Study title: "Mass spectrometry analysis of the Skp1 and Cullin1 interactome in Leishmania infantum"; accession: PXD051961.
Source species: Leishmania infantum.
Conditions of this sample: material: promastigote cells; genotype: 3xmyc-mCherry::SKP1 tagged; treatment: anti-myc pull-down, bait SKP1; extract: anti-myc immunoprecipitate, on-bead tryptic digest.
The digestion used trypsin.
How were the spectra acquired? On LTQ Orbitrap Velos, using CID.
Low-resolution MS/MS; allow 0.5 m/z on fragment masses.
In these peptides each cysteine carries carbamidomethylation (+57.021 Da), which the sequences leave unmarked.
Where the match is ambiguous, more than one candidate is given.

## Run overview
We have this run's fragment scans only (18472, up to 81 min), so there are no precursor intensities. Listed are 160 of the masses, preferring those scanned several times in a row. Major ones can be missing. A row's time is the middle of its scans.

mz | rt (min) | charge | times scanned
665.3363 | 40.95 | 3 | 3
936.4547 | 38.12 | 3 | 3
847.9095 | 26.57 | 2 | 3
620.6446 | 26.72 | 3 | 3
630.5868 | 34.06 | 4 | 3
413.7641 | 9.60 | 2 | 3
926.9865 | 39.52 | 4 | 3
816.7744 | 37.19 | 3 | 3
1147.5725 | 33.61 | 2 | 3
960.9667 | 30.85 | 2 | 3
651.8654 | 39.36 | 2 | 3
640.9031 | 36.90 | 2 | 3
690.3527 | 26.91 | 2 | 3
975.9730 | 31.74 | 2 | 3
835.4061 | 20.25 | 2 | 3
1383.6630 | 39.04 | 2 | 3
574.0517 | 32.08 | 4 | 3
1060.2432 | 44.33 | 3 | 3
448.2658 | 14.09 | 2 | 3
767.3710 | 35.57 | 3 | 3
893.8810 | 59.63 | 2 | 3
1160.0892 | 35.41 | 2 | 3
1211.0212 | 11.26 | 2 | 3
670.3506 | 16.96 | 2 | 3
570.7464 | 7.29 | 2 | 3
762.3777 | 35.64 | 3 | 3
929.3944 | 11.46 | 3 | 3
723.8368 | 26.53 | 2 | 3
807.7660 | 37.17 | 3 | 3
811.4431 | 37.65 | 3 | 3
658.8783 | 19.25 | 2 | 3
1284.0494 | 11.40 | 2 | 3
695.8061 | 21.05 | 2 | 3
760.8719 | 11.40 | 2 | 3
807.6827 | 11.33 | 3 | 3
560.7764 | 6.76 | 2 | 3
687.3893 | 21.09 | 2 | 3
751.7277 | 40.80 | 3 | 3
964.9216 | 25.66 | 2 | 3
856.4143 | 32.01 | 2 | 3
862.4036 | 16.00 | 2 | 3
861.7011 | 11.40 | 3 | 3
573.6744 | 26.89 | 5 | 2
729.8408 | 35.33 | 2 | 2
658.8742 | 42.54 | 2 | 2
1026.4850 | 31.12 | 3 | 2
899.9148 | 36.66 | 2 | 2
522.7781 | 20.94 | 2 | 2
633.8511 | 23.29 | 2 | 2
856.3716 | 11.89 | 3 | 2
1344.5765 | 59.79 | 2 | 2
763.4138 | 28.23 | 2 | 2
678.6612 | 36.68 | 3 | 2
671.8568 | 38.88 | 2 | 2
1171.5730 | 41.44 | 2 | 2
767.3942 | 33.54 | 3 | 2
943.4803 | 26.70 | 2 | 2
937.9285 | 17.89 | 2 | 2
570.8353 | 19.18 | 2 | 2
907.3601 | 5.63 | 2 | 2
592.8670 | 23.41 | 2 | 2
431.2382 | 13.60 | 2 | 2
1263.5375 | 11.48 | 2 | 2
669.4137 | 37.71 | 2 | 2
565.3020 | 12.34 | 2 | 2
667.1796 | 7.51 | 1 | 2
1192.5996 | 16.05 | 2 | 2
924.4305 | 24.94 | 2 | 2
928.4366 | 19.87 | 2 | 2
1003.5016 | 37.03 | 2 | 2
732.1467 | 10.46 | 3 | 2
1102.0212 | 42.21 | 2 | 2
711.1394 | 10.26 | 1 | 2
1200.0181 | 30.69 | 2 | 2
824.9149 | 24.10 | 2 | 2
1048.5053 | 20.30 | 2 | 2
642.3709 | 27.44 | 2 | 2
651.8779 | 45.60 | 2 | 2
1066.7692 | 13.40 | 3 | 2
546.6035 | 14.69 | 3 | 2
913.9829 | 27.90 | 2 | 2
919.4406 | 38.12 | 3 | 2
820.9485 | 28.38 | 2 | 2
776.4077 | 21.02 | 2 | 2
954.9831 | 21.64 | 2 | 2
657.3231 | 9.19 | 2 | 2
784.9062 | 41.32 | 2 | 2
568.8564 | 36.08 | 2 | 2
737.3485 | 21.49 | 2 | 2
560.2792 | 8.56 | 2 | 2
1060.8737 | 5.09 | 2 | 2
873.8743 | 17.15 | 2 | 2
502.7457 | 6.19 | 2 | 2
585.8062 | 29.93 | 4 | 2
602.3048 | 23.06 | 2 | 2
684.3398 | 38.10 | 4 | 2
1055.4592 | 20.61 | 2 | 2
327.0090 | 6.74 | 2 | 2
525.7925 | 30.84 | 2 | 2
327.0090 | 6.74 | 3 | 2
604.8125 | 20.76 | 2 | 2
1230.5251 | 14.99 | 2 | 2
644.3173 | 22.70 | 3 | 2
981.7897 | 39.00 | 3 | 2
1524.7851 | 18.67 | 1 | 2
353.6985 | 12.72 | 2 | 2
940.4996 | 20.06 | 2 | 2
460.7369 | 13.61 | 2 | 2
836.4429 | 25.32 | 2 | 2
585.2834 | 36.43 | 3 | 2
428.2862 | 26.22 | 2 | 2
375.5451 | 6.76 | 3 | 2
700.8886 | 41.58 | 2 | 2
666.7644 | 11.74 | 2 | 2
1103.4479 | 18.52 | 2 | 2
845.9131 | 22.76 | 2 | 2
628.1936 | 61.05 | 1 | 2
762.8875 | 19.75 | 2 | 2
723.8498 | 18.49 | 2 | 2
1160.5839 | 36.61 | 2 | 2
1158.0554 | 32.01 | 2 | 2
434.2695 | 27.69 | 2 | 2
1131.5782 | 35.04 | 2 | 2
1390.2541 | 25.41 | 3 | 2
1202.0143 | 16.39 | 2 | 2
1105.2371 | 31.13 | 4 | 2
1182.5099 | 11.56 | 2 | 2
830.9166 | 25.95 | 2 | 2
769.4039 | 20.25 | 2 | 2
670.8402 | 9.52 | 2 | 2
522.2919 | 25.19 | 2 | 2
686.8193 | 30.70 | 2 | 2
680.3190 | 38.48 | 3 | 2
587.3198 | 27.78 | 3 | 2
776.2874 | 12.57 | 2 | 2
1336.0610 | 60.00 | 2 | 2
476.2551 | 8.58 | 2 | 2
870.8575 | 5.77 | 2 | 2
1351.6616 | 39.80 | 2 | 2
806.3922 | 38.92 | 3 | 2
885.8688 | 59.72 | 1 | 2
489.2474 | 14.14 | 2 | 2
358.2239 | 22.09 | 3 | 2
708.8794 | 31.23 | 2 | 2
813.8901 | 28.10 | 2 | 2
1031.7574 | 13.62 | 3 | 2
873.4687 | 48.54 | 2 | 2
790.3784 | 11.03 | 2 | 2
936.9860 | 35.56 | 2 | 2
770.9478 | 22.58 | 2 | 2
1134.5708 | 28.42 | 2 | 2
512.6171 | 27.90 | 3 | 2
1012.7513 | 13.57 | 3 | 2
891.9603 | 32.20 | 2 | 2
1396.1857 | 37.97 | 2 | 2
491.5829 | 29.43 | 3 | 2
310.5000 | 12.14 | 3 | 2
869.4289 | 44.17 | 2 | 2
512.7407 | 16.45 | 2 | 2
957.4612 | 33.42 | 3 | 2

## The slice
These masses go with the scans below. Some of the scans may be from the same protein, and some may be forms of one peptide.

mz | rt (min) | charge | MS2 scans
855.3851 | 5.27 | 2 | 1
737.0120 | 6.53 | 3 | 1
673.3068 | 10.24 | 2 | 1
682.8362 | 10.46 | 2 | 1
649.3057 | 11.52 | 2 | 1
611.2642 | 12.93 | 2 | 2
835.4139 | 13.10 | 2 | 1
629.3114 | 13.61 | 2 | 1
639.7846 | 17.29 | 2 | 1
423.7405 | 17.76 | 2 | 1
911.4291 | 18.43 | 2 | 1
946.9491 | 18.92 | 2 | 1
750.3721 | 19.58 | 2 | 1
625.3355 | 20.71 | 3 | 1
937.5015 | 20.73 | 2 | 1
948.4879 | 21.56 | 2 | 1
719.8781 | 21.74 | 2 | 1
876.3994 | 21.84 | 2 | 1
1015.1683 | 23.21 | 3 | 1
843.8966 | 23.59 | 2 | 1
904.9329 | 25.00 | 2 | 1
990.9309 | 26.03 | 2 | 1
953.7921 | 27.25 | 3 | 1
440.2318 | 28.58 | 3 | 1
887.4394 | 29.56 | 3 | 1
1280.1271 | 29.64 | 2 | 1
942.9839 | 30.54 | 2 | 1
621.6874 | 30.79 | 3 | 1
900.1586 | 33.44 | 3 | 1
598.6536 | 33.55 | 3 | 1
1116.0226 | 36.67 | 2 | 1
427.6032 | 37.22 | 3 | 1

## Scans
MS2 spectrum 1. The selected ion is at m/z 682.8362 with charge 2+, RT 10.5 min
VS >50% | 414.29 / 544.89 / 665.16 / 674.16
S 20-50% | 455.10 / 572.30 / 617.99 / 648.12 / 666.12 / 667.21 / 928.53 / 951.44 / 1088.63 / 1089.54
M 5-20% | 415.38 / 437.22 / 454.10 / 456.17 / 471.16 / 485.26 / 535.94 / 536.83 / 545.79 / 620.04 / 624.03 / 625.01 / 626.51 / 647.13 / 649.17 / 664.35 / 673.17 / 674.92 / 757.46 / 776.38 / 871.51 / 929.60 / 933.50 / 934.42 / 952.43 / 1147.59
Plausible peptides:
1. IYCGNGQSAPVAK 0.99
Annotation: y11++ (544.89), parent-H2O++ (674.16), b6+ (665.16), y4+ (414.29), y10+ (928.53), y11+ (1088.63), b9+ (951.44), y6+ (572.30), y11+ 13C (1089.54), y12++ (626.51), y8+ (757.46), b3+ (437.22), b9-NH3+ (934.42), y10+ 13C (929.60), y4+ 13C (415.38), y5+ (485.26), b9-H2O+ (933.50), b9+ 13C (952.43), b11+ (1147.59), y9+ (871.51), b7-NH3+ (776.38)

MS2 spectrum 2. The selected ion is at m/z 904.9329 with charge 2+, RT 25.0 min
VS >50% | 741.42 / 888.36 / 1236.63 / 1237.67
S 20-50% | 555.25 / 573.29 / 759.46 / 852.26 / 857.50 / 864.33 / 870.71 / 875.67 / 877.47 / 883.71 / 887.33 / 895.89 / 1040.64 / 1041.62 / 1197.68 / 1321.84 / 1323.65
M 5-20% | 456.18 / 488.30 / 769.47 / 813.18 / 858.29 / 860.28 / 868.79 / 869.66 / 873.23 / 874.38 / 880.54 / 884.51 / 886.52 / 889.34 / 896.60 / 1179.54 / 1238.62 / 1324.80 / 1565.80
Plausible peptides:
1. DVAEASPVYGANFPM(ox)PK 0.90
Annotation: y11+ (1236.63), y11+ 13C (1237.67), parent-H2O++ (895.89), b6-H2O+ (555.25), y8+ (877.47), y9+ (1040.64), b6+ (573.29), y12+ (1323.65), b8+ (769.47), b15+ (1565.80), y12+ 13C (1324.80), y4+ (488.30)

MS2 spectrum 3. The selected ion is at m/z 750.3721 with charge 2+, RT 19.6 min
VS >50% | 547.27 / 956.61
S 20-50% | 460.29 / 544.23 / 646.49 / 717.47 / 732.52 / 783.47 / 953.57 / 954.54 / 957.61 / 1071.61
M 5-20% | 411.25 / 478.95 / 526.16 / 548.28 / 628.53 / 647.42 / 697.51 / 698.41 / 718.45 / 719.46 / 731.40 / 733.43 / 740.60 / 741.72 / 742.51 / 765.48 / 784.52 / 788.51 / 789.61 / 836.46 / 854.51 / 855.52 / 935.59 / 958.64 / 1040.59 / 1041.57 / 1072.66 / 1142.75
Plausible peptides:
1. EDIADPAAAVSPTSR 0.99
Annotation: y10+ (956.61), y5+ (547.27), b10+ (953.57), y10+ 13C (957.61), y7+ (717.47), y6+ (646.49), y4+ (460.29), y11+ (1071.61), b5+ (544.23), b8+ (783.47), b10+ 13C (954.54), b9+ (854.51), y5+ 13C (548.28), y6+ 13C (647.42), parent-H2O++ (741.72), y7+ 13C (718.45), y8+ (788.51), y11+ 13C (1072.66), b11+ (1040.59), b9+ 13C (855.52), b10-H2O+ (935.59), y12+ (1142.75), b9-H2O+ (836.46), y8+ 13C (789.61), y10++ (478.95), b4-H2O+ (411.25), b8+ 13C (784.52), b8-H2O+ (765.48)

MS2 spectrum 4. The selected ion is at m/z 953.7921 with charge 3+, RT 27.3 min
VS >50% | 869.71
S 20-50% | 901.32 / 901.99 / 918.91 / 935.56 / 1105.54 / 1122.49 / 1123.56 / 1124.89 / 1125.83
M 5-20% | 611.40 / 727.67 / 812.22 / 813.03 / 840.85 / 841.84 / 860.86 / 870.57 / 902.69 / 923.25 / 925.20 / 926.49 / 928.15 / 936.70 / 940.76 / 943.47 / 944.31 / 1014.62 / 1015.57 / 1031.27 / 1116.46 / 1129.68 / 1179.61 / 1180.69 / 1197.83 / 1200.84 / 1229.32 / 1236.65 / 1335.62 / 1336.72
Plausible peptides:
1. VANYYPEDAVGGPPASAADPSAAAAAAASAR 0.90
Annotation: y21++ (869.71), b10+ or b24++ (1122.49), y22++ (918.91), b10-NH3+ (1105.54), y12+ (1014.62), y20++ (840.85), b12+ (1236.65), y13+ (1129.68), b5+ (611.40), b11+ (1179.61), b11+ 13C (1180.69), y14+ (1200.84)

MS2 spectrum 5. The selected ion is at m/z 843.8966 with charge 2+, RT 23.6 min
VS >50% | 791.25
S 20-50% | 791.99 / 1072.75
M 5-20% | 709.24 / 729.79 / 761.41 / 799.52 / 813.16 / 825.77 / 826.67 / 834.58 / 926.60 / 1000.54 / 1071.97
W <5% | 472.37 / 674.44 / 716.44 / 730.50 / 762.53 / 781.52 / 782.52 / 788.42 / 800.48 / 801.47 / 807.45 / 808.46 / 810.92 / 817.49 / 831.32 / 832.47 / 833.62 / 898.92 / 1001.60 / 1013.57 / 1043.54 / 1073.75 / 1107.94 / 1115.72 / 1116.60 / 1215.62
Plausible peptides:
1. DIVDEDPAASSDPLSR 0.90
Annotation: y10+ (1000.54), y7+ (761.41), b9+ (926.60), b12+ (1215.62), y10+ 13C (1001.60), y11+ (1115.72), y8+ (832.47), y6+ (674.44), y4+ (472.37), b10+ (1013.57), y11+ 13C (1116.60), y7+ 13C (762.53)

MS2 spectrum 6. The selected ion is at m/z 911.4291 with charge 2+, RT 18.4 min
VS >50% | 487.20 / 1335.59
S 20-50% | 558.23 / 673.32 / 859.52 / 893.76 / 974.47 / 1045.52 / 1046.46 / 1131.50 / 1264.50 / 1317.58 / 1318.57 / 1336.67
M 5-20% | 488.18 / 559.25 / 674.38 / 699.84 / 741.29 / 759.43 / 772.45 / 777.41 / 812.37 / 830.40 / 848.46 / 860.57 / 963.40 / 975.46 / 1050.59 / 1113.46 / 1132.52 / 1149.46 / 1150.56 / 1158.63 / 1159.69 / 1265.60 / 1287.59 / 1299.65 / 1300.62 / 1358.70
Plausible peptides:
1. STSSTAELADSVDAPQSR 0.99
Annotation: y4+ (487.20), b14+ (1335.59), y6+ (673.32), y9+ (974.47), y10+ (1045.52), y5+ (558.23), b14-H2O+ (1317.58), y8+ (859.52), b13+ (1264.50), b14+ 13C (1336.67), b14-H2O+ 13C (1318.57), b12-H2O+ (1131.50), y10+ 13C (1046.46), y4+ 13C (488.18), y9+ 13C (975.46), y11+ (1158.63), b13+ 13C (1265.60), b12+ (1149.46), y7+ (772.45), y12+ (1287.59), b10+ (963.40), y6+ 13C (674.38), y8+ 13C (860.57), b9+ (848.46), b12-H2O+ 13C (1132.52), y5+ 13C (559.25), y11+ 13C (1159.69), b11+ (1050.59), b8+ (777.41), y13+ (1358.70), b9-H2O+ (830.40), b12+ 13C (1150.56), b8-H2O+ (759.43)

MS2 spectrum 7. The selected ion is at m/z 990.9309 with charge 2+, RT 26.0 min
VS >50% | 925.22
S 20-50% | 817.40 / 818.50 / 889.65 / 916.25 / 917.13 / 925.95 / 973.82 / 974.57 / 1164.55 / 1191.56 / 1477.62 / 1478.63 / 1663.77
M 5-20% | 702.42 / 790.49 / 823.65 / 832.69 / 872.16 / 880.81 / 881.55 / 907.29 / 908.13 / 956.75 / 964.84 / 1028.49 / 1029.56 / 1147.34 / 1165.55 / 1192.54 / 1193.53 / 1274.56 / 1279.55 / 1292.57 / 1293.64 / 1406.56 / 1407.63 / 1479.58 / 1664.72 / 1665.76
Plausible peptides:
1. SGSSFHVDPNYTNAWNAN 0.99
Annotation: b17++ (925.22), b8+ (817.40), y10+ (1164.55), b16++ (889.65), b11+ (1191.56), b15+ (1663.77), b14+ (1477.62), b14+ 13C (1478.63), b8+ 13C (818.50), b15+ 13C (1664.72), y10+ 13C (1165.55), b13+ (1406.56), b11+ 13C (1192.54), b12+ (1292.57), b13+ 13C (1407.63), y11+ (1279.55), b7+ (702.42), y7+ (790.49), b10+ (1028.49), b12-H2O+ (1274.56), b12+ 13C (1293.64)

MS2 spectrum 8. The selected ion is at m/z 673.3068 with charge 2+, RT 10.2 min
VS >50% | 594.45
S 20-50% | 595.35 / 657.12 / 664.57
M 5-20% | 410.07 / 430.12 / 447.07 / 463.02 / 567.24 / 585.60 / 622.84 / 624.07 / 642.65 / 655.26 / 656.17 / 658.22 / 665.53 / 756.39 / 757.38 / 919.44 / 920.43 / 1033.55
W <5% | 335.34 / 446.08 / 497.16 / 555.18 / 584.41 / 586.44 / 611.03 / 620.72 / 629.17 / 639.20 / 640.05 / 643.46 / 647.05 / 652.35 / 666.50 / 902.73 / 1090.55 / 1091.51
Plausible peptides:
1. TGPGNYNSGYSTK 0.99
Annotation: y11++ (594.45), parent-H2O++ (664.57), y6+ (642.65), y8+ (919.44), y7+ (756.39), y12++ (622.84), y9+ (1033.55), y7+ 13C (757.38), y8+ 13C (920.43), y3+ (335.34), y5+ (555.18), y6+ 13C (643.46), y10+ (1090.55)

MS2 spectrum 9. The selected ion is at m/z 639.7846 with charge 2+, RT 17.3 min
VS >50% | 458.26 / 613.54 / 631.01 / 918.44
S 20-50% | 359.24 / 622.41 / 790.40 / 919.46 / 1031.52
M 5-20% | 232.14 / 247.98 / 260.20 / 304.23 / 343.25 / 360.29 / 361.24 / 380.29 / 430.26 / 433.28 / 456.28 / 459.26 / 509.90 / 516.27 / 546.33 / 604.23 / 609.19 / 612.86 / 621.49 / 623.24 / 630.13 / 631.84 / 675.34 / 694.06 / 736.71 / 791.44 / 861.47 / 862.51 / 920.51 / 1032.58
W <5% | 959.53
Plausible peptides:
1. CSLGADELEER 0.99
Annotation: parent-H2O++ (631.01), y8+ (918.44), y6+ (790.40), y9+ (1031.52), y8+ 13C (919.46), y7+ (861.47), b6+ (604.23), b3+ (361.24), b3-H2O+ (343.25), y3+ (433.28), y9++ (516.27), y6+ 13C (791.44), y9+ 13C (1032.58), y4+ (546.33), y5+ (675.34), y7+ 13C (862.51), y2+ (304.23), b2+ (247.98)

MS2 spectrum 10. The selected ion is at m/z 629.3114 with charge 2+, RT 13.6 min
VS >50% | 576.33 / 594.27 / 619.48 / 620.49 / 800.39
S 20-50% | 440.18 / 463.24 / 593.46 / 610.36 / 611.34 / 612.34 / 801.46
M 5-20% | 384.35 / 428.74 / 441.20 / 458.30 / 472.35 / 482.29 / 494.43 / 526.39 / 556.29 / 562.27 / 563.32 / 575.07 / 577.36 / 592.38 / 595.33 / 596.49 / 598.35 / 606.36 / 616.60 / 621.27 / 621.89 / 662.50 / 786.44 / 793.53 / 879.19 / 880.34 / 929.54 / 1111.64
Plausible peptides:
1. AGTVEPCAPEVK 0.90
Annotation: y11++ (594.27), y7+ (800.39), y7+ 13C (801.46), b5-H2O+ (440.18), y8+ (929.54), b8+ (786.44), b11+ or y10-H2O+ (1111.64), y4+ (472.35), b5+ (458.30)

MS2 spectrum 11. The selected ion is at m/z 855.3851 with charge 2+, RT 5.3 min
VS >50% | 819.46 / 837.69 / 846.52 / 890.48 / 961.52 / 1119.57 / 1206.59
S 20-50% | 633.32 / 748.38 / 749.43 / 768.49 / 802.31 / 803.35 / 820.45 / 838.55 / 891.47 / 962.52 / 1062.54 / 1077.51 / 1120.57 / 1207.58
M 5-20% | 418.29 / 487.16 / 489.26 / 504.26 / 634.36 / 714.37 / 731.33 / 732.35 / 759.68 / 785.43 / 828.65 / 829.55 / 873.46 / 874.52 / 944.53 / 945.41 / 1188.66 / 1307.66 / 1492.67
Plausible peptides:
1. SSNNTSGTAAADGSAAEAK 0.99
Annotation: y10+ (890.48), y9+ (819.46), parent-H2O++ (846.52), y14+ (1206.59), y11+ (961.52), y13+ (1119.57), y8+ (748.38), y7+ (633.32), y14+ 13C (1207.58), y13+ 13C (1120.57), b9-H2O+ or y9-NH3+ (802.31), y17++ (768.49), y12+ (1062.54), b12+ (1077.51), y15+ (1307.66), b10-H2O+ or y10-NH3+ (873.46), b8-H2O+ or y8-NH3+ (731.33), b5+ (504.26), b11-NH3+ (945.41), b17+ (1492.67), y11-NH3+ or b11-H2O+ (944.53), y7+ 13C (634.36), y14-H2O+ (1188.66), y5+ (489.26), y4+ (418.29), b5-NH3+ (487.16)

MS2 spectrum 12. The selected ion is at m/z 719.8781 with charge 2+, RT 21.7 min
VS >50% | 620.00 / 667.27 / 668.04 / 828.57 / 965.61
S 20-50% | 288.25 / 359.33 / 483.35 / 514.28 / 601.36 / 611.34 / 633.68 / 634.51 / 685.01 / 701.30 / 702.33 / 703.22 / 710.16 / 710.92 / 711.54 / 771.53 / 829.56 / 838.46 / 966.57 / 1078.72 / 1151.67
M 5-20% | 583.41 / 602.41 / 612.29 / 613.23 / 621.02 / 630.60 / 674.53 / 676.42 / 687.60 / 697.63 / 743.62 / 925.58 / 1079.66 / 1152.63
Plausible peptides:
1. SLCIHGGLSPEIR 0.99
Annotation: y8+ (828.57), y9+ (965.61), y11++ (620.00), y8+ 13C (829.56), parent-H2O++ (710.92), y9+ 13C (966.57), y10+ (1078.72), b5+ (611.34), y5+ (601.36), y9++ (483.35), y7+ (771.53), b8+ (838.46), y4+ (514.28), b11+ (1151.67), y2+ (288.25), a5+ or y5-H2O+ (583.41), b9+ (925.58), y10+ 13C (1079.66), y12++ (676.42), b5+ 13C (612.29), b11+ 13C (1152.63)

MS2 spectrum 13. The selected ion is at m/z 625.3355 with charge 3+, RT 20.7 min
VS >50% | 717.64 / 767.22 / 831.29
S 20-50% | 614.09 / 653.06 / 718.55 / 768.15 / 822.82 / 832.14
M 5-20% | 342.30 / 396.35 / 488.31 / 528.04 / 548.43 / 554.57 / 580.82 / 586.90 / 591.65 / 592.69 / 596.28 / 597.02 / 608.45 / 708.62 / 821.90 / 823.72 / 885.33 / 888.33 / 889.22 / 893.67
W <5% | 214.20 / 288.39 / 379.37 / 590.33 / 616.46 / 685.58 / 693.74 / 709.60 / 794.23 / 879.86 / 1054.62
Plausible peptides:
1. VNQVELHPLNNQAELR 0.99
Annotation: y14++ (831.29), y13++ (767.22), y12++ (717.64), y11++ (653.06), y15++ (888.33), y14+++ (554.57), y15+++ (592.69), y10++ (596.28), y9++ (528.04), y12-H2O++ (708.62), b3+ or b6++ (342.30), y4+ (488.31), y14-H2O++ (821.90), y5+ (616.46), b2+ (214.20), b12++ (693.74), y2+ (288.39), y9+ (1054.62), b14++ (794.23)

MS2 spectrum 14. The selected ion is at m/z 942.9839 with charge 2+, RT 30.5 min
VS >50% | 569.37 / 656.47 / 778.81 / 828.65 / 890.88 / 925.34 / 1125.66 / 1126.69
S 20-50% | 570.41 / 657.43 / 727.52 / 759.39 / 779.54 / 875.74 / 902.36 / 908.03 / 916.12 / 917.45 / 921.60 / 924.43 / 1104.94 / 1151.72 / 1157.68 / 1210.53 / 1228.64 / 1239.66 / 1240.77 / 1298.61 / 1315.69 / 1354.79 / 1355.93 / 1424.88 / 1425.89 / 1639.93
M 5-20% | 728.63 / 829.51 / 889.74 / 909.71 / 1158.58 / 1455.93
Plausible peptides:
1. EVVTTDNPDWASPLIAR at M+1 0.99
Annotation: y6+ (656.47), y10+ (1125.66), y5+ (569.37), y15++ (828.65), y14++ (778.81), y7+ (727.52), b11+ (1228.64), y6+ 13C (657.43), b7+ (759.39), y11+ (1239.66), y12+ (1354.79), y12+ 13C (1355.93), b12+ (1315.69), b10+ (1157.68), y5+ 13C (570.41), y11+ 13C (1240.77), b12-NH3+ (1298.61), b11-H2O+ (1210.53), b10+ 13C (1158.58), y13+ (1455.93)

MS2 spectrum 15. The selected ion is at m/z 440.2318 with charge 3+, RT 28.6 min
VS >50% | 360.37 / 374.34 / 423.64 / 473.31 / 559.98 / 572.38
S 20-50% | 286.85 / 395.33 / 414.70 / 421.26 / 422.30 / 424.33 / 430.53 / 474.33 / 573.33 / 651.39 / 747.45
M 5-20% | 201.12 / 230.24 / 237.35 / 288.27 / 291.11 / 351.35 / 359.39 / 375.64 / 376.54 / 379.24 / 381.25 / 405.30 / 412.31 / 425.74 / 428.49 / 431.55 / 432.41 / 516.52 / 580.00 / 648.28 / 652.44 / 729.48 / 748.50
Plausible peptides:
1. TVTACDVVNALR 0.99
Annotation: b8++ (423.64), y4+ (473.31), b7++ (374.34), y10++ (559.98), y5+ (572.38), b7+ (747.45), y5++ (286.85), y4+ 13C (474.33), y5+ 13C (573.33), b6+ (648.28), y4++ (237.35), b7+ 13C (748.50), y3+ (359.39), b10++ (516.52), b2+ (201.12), y2+ (288.27)

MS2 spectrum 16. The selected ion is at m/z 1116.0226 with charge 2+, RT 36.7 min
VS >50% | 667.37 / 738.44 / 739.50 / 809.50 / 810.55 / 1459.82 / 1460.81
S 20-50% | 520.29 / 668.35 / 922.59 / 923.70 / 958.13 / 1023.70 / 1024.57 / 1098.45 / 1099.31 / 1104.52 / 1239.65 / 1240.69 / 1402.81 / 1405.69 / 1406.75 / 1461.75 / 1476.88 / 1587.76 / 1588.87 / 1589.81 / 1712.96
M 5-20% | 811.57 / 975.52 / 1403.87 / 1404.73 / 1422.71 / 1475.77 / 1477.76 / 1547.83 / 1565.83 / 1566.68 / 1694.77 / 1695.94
Plausible peptides:
1. LWNTEQGYESTLAAFEESR 0.99
Annotation: y6+ (738.44), y7+ (809.50), y5+ (667.37), y13+ (1459.82), y6+ 13C (739.50), y11+ (1239.65), y14+ 13C (1588.87), y8+ (922.59), y14+ (1587.76), b9-NH3+ (1104.52), y11+ 13C (1240.69), y4+ (520.29), y9+ (1023.70), y5+ 13C (668.35), y8+ 13C (923.70), b12-NH3+ (1405.69), y12+ (1402.81), b12-NH3+ 13C (1406.75), b14-NH3+ (1547.83), b12-H2O+ (1404.73), b15-NH3+ 13C (1695.94), b12+ (1422.71), b13-H2O+ (1475.77), b15-NH3+ (1694.77), b8-NH3+ (975.52), y12+ 13C (1403.87)

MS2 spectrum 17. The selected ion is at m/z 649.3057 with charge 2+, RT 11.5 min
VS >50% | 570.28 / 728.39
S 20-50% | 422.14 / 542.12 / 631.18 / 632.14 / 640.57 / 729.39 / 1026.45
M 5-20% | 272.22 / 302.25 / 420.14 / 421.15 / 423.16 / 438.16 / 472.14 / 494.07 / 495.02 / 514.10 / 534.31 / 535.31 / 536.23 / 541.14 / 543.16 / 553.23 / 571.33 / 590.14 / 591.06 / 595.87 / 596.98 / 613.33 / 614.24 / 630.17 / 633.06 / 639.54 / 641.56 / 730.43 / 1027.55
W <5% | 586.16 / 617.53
Plausible peptides:
1. VENNIPEDDPR 0.99
Annotation: y6+ (728.39), b5+ (570.28), y5+ (631.18), y6+ 13C (729.39), b9+ (1026.45), parent-H2O++ (640.57), y2+ (272.22), b5-NH3+ (553.23), b9+ 13C (1027.55), b5+ 13C (571.33), y5-NH3+ (614.24), y5-H2O+ (613.33)

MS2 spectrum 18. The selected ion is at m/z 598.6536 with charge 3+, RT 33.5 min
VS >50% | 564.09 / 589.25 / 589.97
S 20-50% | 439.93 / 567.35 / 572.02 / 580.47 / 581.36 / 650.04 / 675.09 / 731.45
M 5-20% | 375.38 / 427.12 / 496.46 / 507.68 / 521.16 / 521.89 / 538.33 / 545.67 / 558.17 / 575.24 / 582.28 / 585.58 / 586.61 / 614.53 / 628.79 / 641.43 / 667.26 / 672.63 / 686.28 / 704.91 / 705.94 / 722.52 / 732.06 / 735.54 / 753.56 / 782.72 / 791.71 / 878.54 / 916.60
Plausible peptides:
1. LVLGLAGEYPNEYLSR 0.99
Annotation: b11++ (564.09), y7++ (439.93), y11++ (650.04), y14++ (791.71), b9+ (916.60), b8+ (753.56), y4+ (538.33), y7+ (878.54), y10++ (614.53), y3+ (375.38), y5+ (667.26), b5+ (496.46)

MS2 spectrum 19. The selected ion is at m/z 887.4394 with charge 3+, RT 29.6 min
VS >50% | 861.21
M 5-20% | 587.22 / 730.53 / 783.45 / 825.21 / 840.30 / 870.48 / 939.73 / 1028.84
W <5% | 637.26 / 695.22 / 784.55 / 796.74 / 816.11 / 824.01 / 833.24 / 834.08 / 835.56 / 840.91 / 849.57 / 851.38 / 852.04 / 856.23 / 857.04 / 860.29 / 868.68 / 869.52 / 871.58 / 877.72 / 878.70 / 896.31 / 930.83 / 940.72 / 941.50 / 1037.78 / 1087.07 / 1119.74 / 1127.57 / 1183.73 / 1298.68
Plausible peptides:
1. FPASSFPVSATAAATAGGGAASPVPDAER 0.90
Annotation: b22++ (939.73), y8+ (870.48), y7+ (783.45), y5+ (587.22), y19++ (835.56), y8+ 13C (871.58), y9+ (941.50), y7+ 13C (784.55), b6+ (637.26), y13+ (1183.73)

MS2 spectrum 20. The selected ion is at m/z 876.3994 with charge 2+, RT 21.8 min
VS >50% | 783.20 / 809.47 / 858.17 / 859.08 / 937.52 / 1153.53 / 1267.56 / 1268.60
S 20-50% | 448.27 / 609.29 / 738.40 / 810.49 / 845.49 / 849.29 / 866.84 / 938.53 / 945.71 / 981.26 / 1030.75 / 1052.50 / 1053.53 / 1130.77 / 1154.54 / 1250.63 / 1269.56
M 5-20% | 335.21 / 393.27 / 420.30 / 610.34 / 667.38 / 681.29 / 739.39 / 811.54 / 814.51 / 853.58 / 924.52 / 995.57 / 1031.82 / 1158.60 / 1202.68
Plausible peptides:
1. EGPSLNTDGAAESEFAR at M+1 0.99
Annotation: y12+ (1267.56), y15++ (783.20), y9+ (937.52), y11+ (1153.53), y7+ (809.47), y12+ 13C (1268.60), y6+ (738.40), y5+ (609.29), y10+ (1052.50), y7+ 13C (810.49), parent-H2O++ (866.84), y11+ 13C (1154.54), y9+ 13C (938.53), y10+ 13C (1053.53), y12-NH3+ (1250.63), b8+ (814.51), b10-H2O+ (924.52), b7-H2O+ (681.29), y6+ 13C (739.39), y5+ 13C (610.34), y3+ (393.27)

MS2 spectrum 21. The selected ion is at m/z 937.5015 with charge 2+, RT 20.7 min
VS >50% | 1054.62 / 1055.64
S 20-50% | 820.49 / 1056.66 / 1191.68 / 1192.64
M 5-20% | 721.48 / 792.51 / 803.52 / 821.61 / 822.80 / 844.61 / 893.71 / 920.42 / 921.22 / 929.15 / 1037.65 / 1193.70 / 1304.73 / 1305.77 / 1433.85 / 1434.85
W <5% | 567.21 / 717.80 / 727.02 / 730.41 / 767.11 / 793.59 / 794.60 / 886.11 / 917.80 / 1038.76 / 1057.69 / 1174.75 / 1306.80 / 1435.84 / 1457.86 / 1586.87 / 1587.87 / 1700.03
Plausible peptides:
1. VNQVELHPLNNQAELR 0.99
Annotation: y9+ (1054.62), y9+ 13C (1055.64), y10+ (1191.68), b7+ (820.49), y10+ 13C (1192.64), b7+ 13C (821.61), a7+ (792.51), y11+ (1304.73), y11+ 13C (1305.77), y12+ (1433.85), y12+ 13C (1434.85), y9-NH3+ (1037.65), y7+ (844.61), b7-NH3+ (803.52), y6+ (730.41), b14+ (1586.87), y13++ (767.11), y10-NH3+ (1174.75), b15+ (1700.03), b13+ (1457.86), y9-NH3+ 13C (1038.76), b14+ 13C (1587.87)

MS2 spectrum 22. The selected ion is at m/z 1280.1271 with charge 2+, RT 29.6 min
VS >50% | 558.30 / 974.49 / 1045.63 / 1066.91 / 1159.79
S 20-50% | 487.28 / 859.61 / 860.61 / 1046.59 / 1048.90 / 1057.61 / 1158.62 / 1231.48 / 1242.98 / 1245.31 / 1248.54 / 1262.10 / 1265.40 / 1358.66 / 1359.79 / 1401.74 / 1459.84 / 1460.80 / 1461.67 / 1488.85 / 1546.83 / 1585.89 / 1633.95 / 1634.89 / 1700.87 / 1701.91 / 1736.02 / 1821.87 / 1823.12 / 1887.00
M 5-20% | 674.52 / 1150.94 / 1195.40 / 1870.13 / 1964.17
Compared with scan 6, this peptide measures about 737.40 Da heavier. Shared peaks include that scan's y4+, y5+, y8+, y9+, y10+, y11+ and y13+. Shifted by that mass: scan 6's b9+ to 1585.89 (b17+ here), b10+ to 1700.87 (b18+ here), b12+ to 1887.00 (b20+ here).
Plausible peptides:
1. VAAWPAAASTSSTAELADSVDAPQSR 0.99
Annotation: y22++ (1066.91), y23++ (1159.79), y9+ (974.49), y5+ (558.30), y10+ (1045.63), y11+ (1158.62), y8+ (859.61), y16+ (1633.95), y15+ (1546.83), y10+ 13C (1046.59), y14+ (1459.84), y4+ (487.28), b17+ (1585.89), y16+ 13C (1634.89), y8+ 13C (860.61), y13+ (1358.66), y22-H2O++ (1057.61), b20+ (1887.00), y18+ (1821.87), y13+ 13C (1359.79), b15+ (1401.74), b18+ 13C (1701.91), b18+ (1700.87), y14+ 13C (1460.80), y24++ (1195.40), y20+ (1964.17)

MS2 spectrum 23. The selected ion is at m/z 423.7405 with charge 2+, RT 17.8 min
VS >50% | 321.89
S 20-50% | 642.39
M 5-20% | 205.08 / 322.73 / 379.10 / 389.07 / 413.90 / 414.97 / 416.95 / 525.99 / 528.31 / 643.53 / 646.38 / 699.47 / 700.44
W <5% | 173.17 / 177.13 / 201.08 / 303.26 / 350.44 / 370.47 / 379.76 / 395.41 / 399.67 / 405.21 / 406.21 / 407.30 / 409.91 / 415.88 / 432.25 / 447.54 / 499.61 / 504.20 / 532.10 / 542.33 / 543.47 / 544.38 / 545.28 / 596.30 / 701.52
Plausible peptides:
1. FGPIEGVK 0.95
Annotation: y6++ (321.89), y6+ (642.39), b2+ (205.08), y7+ (699.47), y6+ 13C (643.53), y5-NH3+ (528.31), b7+ (700.44), y3+ (303.26), a2+ (177.13), y4+ (432.25), b7+ 13C (701.52)

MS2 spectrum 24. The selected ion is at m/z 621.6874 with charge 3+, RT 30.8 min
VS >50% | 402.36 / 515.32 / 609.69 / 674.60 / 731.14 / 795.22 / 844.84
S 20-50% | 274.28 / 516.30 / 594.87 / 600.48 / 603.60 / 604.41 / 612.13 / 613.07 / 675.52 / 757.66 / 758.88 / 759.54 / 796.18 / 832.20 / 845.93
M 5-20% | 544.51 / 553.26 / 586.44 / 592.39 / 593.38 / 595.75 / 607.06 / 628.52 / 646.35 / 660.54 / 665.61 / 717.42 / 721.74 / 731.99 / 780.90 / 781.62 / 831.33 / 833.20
Plausible peptides:
1. LVEHIPISSEELLQVR at M+1 0.90
Annotation: b12++ (674.60), b13++ (731.14), b15++ (844.84), b14++ (795.22), y4+ (515.32), y3+ (402.36), y6+ (757.66), y2+ (274.28), y4+ 13C (516.30), y5+ (628.52), b10-H2O++ (544.51), b10++ (553.26), b12-H2O++ (665.61), b5+ (592.39)

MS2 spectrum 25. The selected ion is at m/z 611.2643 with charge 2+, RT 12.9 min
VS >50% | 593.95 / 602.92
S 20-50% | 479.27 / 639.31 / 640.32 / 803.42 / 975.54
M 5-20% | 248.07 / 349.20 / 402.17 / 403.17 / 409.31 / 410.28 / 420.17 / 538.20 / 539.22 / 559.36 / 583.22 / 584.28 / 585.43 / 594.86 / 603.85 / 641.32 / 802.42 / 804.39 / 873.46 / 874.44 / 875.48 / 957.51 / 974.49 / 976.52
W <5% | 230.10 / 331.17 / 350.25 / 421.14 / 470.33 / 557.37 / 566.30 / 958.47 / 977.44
Plausible peptides:
1. CSTAYTEYAR 0.99
Annotation: y5+ (639.31), y6+ (802.42), b4-H2O+ (402.17), y8+ (974.49), y7+ (873.46), y8-NH3+ (957.51), y3+ (409.31), b2+ (248.07), b4+ (420.17), b3+ (349.20), y4+ (538.20), b5+ (583.22), b2-H2O+ (230.10), b3-H2O+ (331.17)

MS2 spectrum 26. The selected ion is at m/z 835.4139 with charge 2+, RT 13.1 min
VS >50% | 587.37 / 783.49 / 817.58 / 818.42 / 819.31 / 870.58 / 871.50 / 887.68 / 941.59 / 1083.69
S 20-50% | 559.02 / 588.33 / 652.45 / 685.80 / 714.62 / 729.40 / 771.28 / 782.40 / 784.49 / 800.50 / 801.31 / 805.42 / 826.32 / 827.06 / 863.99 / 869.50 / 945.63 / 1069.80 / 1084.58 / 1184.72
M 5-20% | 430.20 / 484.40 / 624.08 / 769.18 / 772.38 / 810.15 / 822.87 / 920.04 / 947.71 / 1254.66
Compared with scan 19, the neutral mass is about 990.48 Da lighter. Recurring here: scan 19's y5+, y7+, y8+ and y9+.
Plausible peptides:
1. TAAATAGGGAASPVPDAER 0.90
Annotation: y7+ (783.49), y8+ (870.58), y5+ (587.37), b12+ (887.68), b14+ (1083.69), y9+ (941.59), b11+ (800.50), b11+ 13C (801.31), y11+ (1069.80), b14+ 13C (1084.58), y7+ 13C (784.49), b10+ (729.40), b12-H2O+ (869.50), y14+ (1254.66)

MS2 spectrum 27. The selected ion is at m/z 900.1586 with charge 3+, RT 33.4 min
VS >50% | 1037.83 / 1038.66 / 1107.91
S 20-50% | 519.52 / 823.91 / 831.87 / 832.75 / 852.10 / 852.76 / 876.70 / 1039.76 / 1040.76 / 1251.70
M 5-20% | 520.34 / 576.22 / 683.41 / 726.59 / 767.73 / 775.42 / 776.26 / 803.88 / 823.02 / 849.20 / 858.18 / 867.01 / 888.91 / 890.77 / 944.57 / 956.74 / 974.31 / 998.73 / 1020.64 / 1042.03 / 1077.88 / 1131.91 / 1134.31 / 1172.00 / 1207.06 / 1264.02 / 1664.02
Plausible peptides:
1. QASAEPTKPSPPPFLLPNTPVLGSPR 0.40
2. none of these 0.60
Annotation: y10+ (1037.83), y10++ (519.52), b16++ (831.87), y19-H2O++ (998.73), y23++ (1207.06), y10-NH3+ (1020.64)

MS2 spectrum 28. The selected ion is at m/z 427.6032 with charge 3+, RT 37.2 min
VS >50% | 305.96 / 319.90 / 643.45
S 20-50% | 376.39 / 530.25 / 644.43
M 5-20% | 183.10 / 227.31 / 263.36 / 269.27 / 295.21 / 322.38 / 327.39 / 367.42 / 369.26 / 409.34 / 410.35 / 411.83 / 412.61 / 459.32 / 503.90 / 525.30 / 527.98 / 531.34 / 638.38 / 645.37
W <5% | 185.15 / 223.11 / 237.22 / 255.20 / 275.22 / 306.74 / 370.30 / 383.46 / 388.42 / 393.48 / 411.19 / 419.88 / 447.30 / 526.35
Plausible peptides:
1. LLSNPILAAIGAK 0.99
Annotation: b6++ (319.90), y7+ (643.45), b7++ (376.39), y7+ 13C (644.43), y6+ (530.25), b5+ (525.30), y7++ (322.38), b8++ (411.83), y11++ (527.98), b6+ (638.38), b2+ (227.31), b10++ (503.90), y6+ 13C (531.34), y5+ (459.32), b9++ (447.30), y3+ (275.22), b5+ 13C (526.35)

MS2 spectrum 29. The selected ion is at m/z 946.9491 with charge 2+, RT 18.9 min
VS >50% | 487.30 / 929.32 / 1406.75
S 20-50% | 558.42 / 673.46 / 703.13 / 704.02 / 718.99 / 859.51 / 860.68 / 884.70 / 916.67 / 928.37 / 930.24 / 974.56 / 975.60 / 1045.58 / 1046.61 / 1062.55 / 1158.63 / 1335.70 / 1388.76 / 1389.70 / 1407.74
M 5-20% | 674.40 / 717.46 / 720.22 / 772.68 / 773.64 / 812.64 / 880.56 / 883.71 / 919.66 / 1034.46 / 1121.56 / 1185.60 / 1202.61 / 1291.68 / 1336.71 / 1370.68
Against scan 6, the neutral mass is about 71.04 Da heavier. Shared peaks include that scan's y4+, y5+, y6+, y7+, y8+, y9+, y10+ and y11+. Moved by the same mass: that scan's b9+ to 919.66 (b10+ here), b10+ to 1034.46 (b11+ here), b11+ to 1121.56 (b12+ here), b13+ to 1335.70 (b14+ here), b14+ to 1406.75 (b15+ here).
Plausible peptides:
1. ASTSSTAELADSVDAPQSR 0.99
Annotation: y4+ (487.30), b15+ (1406.75), y5+ (558.42), y9+ (974.56), y10+ (1045.58), y6+ (673.46), y11+ (1158.63), y9+ 13C (975.60), b15-H2O+ (1388.76), b14+ (1335.70), b15-H2O+ 13C (1389.70), y8+ (859.51), b15+ 13C (1407.74), y10+ 13C (1046.61), b11+ (1034.46), b10+ (919.66), y6+ 13C (674.40), b8-H2O+ (717.46), b13-H2O+ (1202.61), b14+ 13C (1336.71), b12+ (1121.56), y7+ (772.68)

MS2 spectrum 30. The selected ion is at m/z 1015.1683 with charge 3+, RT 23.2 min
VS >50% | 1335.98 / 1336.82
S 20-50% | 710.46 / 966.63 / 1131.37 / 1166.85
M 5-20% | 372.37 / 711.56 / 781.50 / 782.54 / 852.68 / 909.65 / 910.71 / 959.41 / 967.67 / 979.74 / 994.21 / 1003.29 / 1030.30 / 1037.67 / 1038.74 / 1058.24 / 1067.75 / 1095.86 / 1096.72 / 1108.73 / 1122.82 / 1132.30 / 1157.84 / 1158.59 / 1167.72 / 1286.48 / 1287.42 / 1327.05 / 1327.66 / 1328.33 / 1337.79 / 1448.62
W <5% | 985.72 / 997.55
Plausible peptides:
1. AN(deam)EGESSASGTVEKPFDGVAAAGGAAPAAVPQK at M+1 0.50
2. ANEGESSASGTVEKPFDGVAAAGGAAPAAVPQK at M+2 0.40
Annotation (first sequence): y29++ or y16+ (1335.98), b26++ (1166.85), y11+ (966.63), y7+ (710.46), y11+ 13C (967.67), y29-H2O++ or b30-H2O++ (1327.05), y10+ (909.65), b29++ (1286.48), y3+ (372.37), y8+ (781.50), b25-H2O++ (1122.82), b23++ or y23-H2O++ (1067.75), y7+ 13C (711.56), y9+ (852.68), y10+ 13C (910.71), b22-H2O++ (1030.30), y13+ (1108.73), y8+ 13C (782.54), y12+ (1037.67), b32++ (1448.62)

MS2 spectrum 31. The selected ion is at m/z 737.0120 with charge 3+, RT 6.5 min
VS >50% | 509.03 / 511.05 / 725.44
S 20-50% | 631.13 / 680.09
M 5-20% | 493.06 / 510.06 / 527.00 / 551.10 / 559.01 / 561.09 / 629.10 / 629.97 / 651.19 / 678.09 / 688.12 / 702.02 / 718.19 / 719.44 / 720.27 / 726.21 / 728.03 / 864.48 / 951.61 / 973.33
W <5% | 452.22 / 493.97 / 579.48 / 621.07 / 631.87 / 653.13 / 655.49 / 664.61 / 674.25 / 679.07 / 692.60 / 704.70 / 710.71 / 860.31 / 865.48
Plausible peptides:
1. QHHPTSTPTLGTSGSN(deam)GGGDATK 0.65
2. none of these 0.35
Annotation: b20+++ (631.13), y12++ (527.00), y10+ (864.48), b11++ (579.48), y10+ 13C (865.48)

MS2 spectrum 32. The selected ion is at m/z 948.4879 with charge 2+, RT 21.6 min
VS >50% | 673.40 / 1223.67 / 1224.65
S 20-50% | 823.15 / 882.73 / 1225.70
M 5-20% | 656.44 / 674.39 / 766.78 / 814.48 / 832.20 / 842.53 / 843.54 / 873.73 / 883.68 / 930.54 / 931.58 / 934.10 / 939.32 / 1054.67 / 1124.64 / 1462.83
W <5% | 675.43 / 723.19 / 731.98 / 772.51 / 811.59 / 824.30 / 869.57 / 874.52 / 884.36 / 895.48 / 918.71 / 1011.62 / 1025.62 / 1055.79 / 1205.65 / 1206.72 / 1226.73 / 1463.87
Plausible peptides:
1. GYVAVHGGTPNAVPAASITN 0.90
Annotation: b13+ (1223.67), b13+ 13C (1224.65), y7+ (673.40), b19++ (882.73), b18-H2O++ (823.15), y7+ 13C (674.39), b19-H2O++ (873.73), b9+ (842.53), y11+ (1054.67), y9+ (843.54), b16+ (1462.83), b12+ (1124.64), a9+ (814.48), b16+ 13C (1463.87), y8+ (772.51), b16++ (731.98), y11+ 13C (1055.79), a11+ (1025.62), b13-NH3+ (1206.72), b13-H2O+ (1205.65)

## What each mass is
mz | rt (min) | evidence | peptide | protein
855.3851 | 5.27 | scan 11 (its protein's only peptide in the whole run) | SSNNTSGTAAADGSAAEAK | Eukaryotic_translation_initiation_factor_eIF-4E_-_putative (A0A6L0XI75) (rests on one peptide)
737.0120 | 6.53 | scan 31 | QHHPTSTPTLGTSGSN(deam)GGGDATK (uncertain) | Hypothetical_protein_-_conserved (A0A6L0Y1Z0), if the peptide is right
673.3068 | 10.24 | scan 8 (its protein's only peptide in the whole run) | TGPGNYNSGYSTK | Hypothetical_protein_-_conserved (A0A6L0WUU9) (rests on one peptide)
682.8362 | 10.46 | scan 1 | IYCGNGQSAPVAK | Dihydrolipoamide_acetyltransferase_precursorlike_ protein (A0A6L0XCE5)
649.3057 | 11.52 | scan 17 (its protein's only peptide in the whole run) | VENNIPEDDPR | H(+)-exporting diphosphatase (A0A6L0XKI6) (rests on one peptide)
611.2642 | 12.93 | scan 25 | CSTAYTEYAR | Histone H4 (A0A6L0X1D9)
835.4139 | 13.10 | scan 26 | TAAATAGGGAASPVPDAER | Hypothetical_protein_-_conserved (A0A6L0WUC5)
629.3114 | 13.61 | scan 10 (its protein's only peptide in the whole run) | AGTVEPCAPEVK | Leucine-rich_repeat_protein_-_putative (A0A6L0XM15) (rests on one peptide)
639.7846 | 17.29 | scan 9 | CSLGADELEER | Hypothetical_protein_-_conserved (A0A6L0XYQ8)
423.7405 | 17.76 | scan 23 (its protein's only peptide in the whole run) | FGPIEGVK | RNA-binding protein, putative, UPB1 (E9AH94) (rests on one peptide)
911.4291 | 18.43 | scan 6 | STSSTAELADSVDAPQSR | Cupin-like_domain/JmjC_domain_-_hydroxylase_-_putative (A0A6L0XHL7)
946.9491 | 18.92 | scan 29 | ASTSSTAELADSVDAPQSR | Cupin-like_domain/JmjC_domain_-_hydroxylase_-_putative (A0A6L0XHL7)
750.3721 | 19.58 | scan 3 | EDIADPAAAVSPTSR | Hypothetical_protein_-_conserved (A0A6L0WUC5)
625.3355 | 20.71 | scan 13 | VNQVELHPLNNQAELR | 9,11-endoperoxide prostaglandin H2 reductase (A0A6L0XW33)
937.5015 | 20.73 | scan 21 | VNQVELHPLNNQAELR | 9,11-endoperoxide prostaglandin H2 reductase (A0A6L0XW33)
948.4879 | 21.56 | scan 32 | GYVAVHGGTPNAVPAASITN | Cupin-like_domain/JmjC_domain_-_hydroxylase_-_putative (A0A6L0XHL7)
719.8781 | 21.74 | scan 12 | SLCIHGGLSPEIR | Serine/threonine-protein phosphatase (A0A6L0Y088)
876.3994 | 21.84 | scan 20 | EGPSLNTDGAAESEFAR at M+1 | Hypothetical_protein_-_conserved (A0A6L0XCM5)
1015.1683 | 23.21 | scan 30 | AN(deam)EGESSASGTVEKPFDGVAAAGGAAPAAVPQK at M+1 (uncertain) | Hypothetical_protein_-_conserved (A0A6L0Y1Z0)
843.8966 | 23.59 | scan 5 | DIVDEDPAASSDPLSR | Hypothetical_protein_-_conserved (A0A6L0XXN0)
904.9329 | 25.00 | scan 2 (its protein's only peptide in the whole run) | DVAEASPVYGANFPM(ox)PK | 40S ribosomal protein S26 (A0A6L0XV92) (rests on one peptide)
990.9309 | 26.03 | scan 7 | SGSSFHVDPNYTNAWNAN | Cupin-like_domain/JmjC_domain_-_hydroxylase_-_putative (A0A6L0XHL7)
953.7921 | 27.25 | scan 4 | VANYYPEDAVGGPPASAADPSAAAAAAASAR | Dihydrolipoamide_acetyltransferase_precursorlike_ protein (A0A6L0XCE5)
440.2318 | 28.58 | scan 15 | TVTACDVVNALR | Histone H4 (A0A6L0X1D9)
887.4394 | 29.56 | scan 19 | FPASSFPVSATAAATAGGGAASPVPDAER | Hypothetical_protein_-_conserved (A0A6L0WUC5)
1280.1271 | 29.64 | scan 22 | VAAWPAAASTSSTAELADSVDAPQSR | Cupin-like_domain/JmjC_domain_-_hydroxylase_-_putative (A0A6L0XHL7)
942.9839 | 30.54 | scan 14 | EVVTTDNPDWASPLIAR at M+1 | Hypothetical_protein_-_conserved (A0A6L0XXY7)
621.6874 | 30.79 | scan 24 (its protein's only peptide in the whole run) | LVEHIPISSEELLQVR at M+1 | Domain_of_uncharacterized_function_(DUF4139)_-_pu tative (A0A6L0XIZ9) (rests on one peptide)
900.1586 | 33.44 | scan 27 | QASAEPTKPSPPPFLLPNTPVLGSPR (only a guess) | Hypothetical_protein_-_conserved (A0A6L0XCM5), if the peptide is right
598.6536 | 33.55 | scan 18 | LVLGLAGEYPNEYLSR | Sodium stibogluconate resistance protein, putative (A4I6I2)
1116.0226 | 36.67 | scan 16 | LWNTEQGYESTLAAFEESR | 9,11-endoperoxide prostaglandin H2 reductase (A0A6L0XW33)
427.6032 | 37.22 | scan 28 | LLSNPILAAIGAK | 9,11-endoperoxide prostaglandin H2 reductase (A0A6L0XW33)

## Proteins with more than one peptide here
- Scans 1 and 4: 2 peptides of Dihydrolipoamide_acetyltransferase_precursorlike_ protein (LINF_210011100, A0A6L0XCE5). These scans cover residues 70-82 and 223-253 of its 394 residues.
- Scans 3, 19 and 26: 3 peptides of Hypothetical_protein_-_conserved (LINF_150014400, A0A6L0WUC5). These scans cover residues 175-189 and 411-439 of its 1040 residues.
- Scans 6, 7, 22, 29 and 32: 5 peptides of Cupin-like_domain/JmjC_domain_-_hydroxylase_-_putative (LINF_270019900, A0A6L0XHL7). These scans cover residues 111-130, 230-255 and 402-419 of its 600 residues.
- Scans 13, 16, 21 and 28: 3 peptides of 9,11-endoperoxide prostaglandin H2 reductase (LINF_310029700, A0A6L0XW33). These scans cover residues 80-98, 169-184 and 205-217 of its 284 residues.
- Scans 15 and 25: 2 peptides of Histone H4 (LINF_150005000, A0A6L0X1D9). These scans cover residues 102-111 and 114-125 of its 135 residues.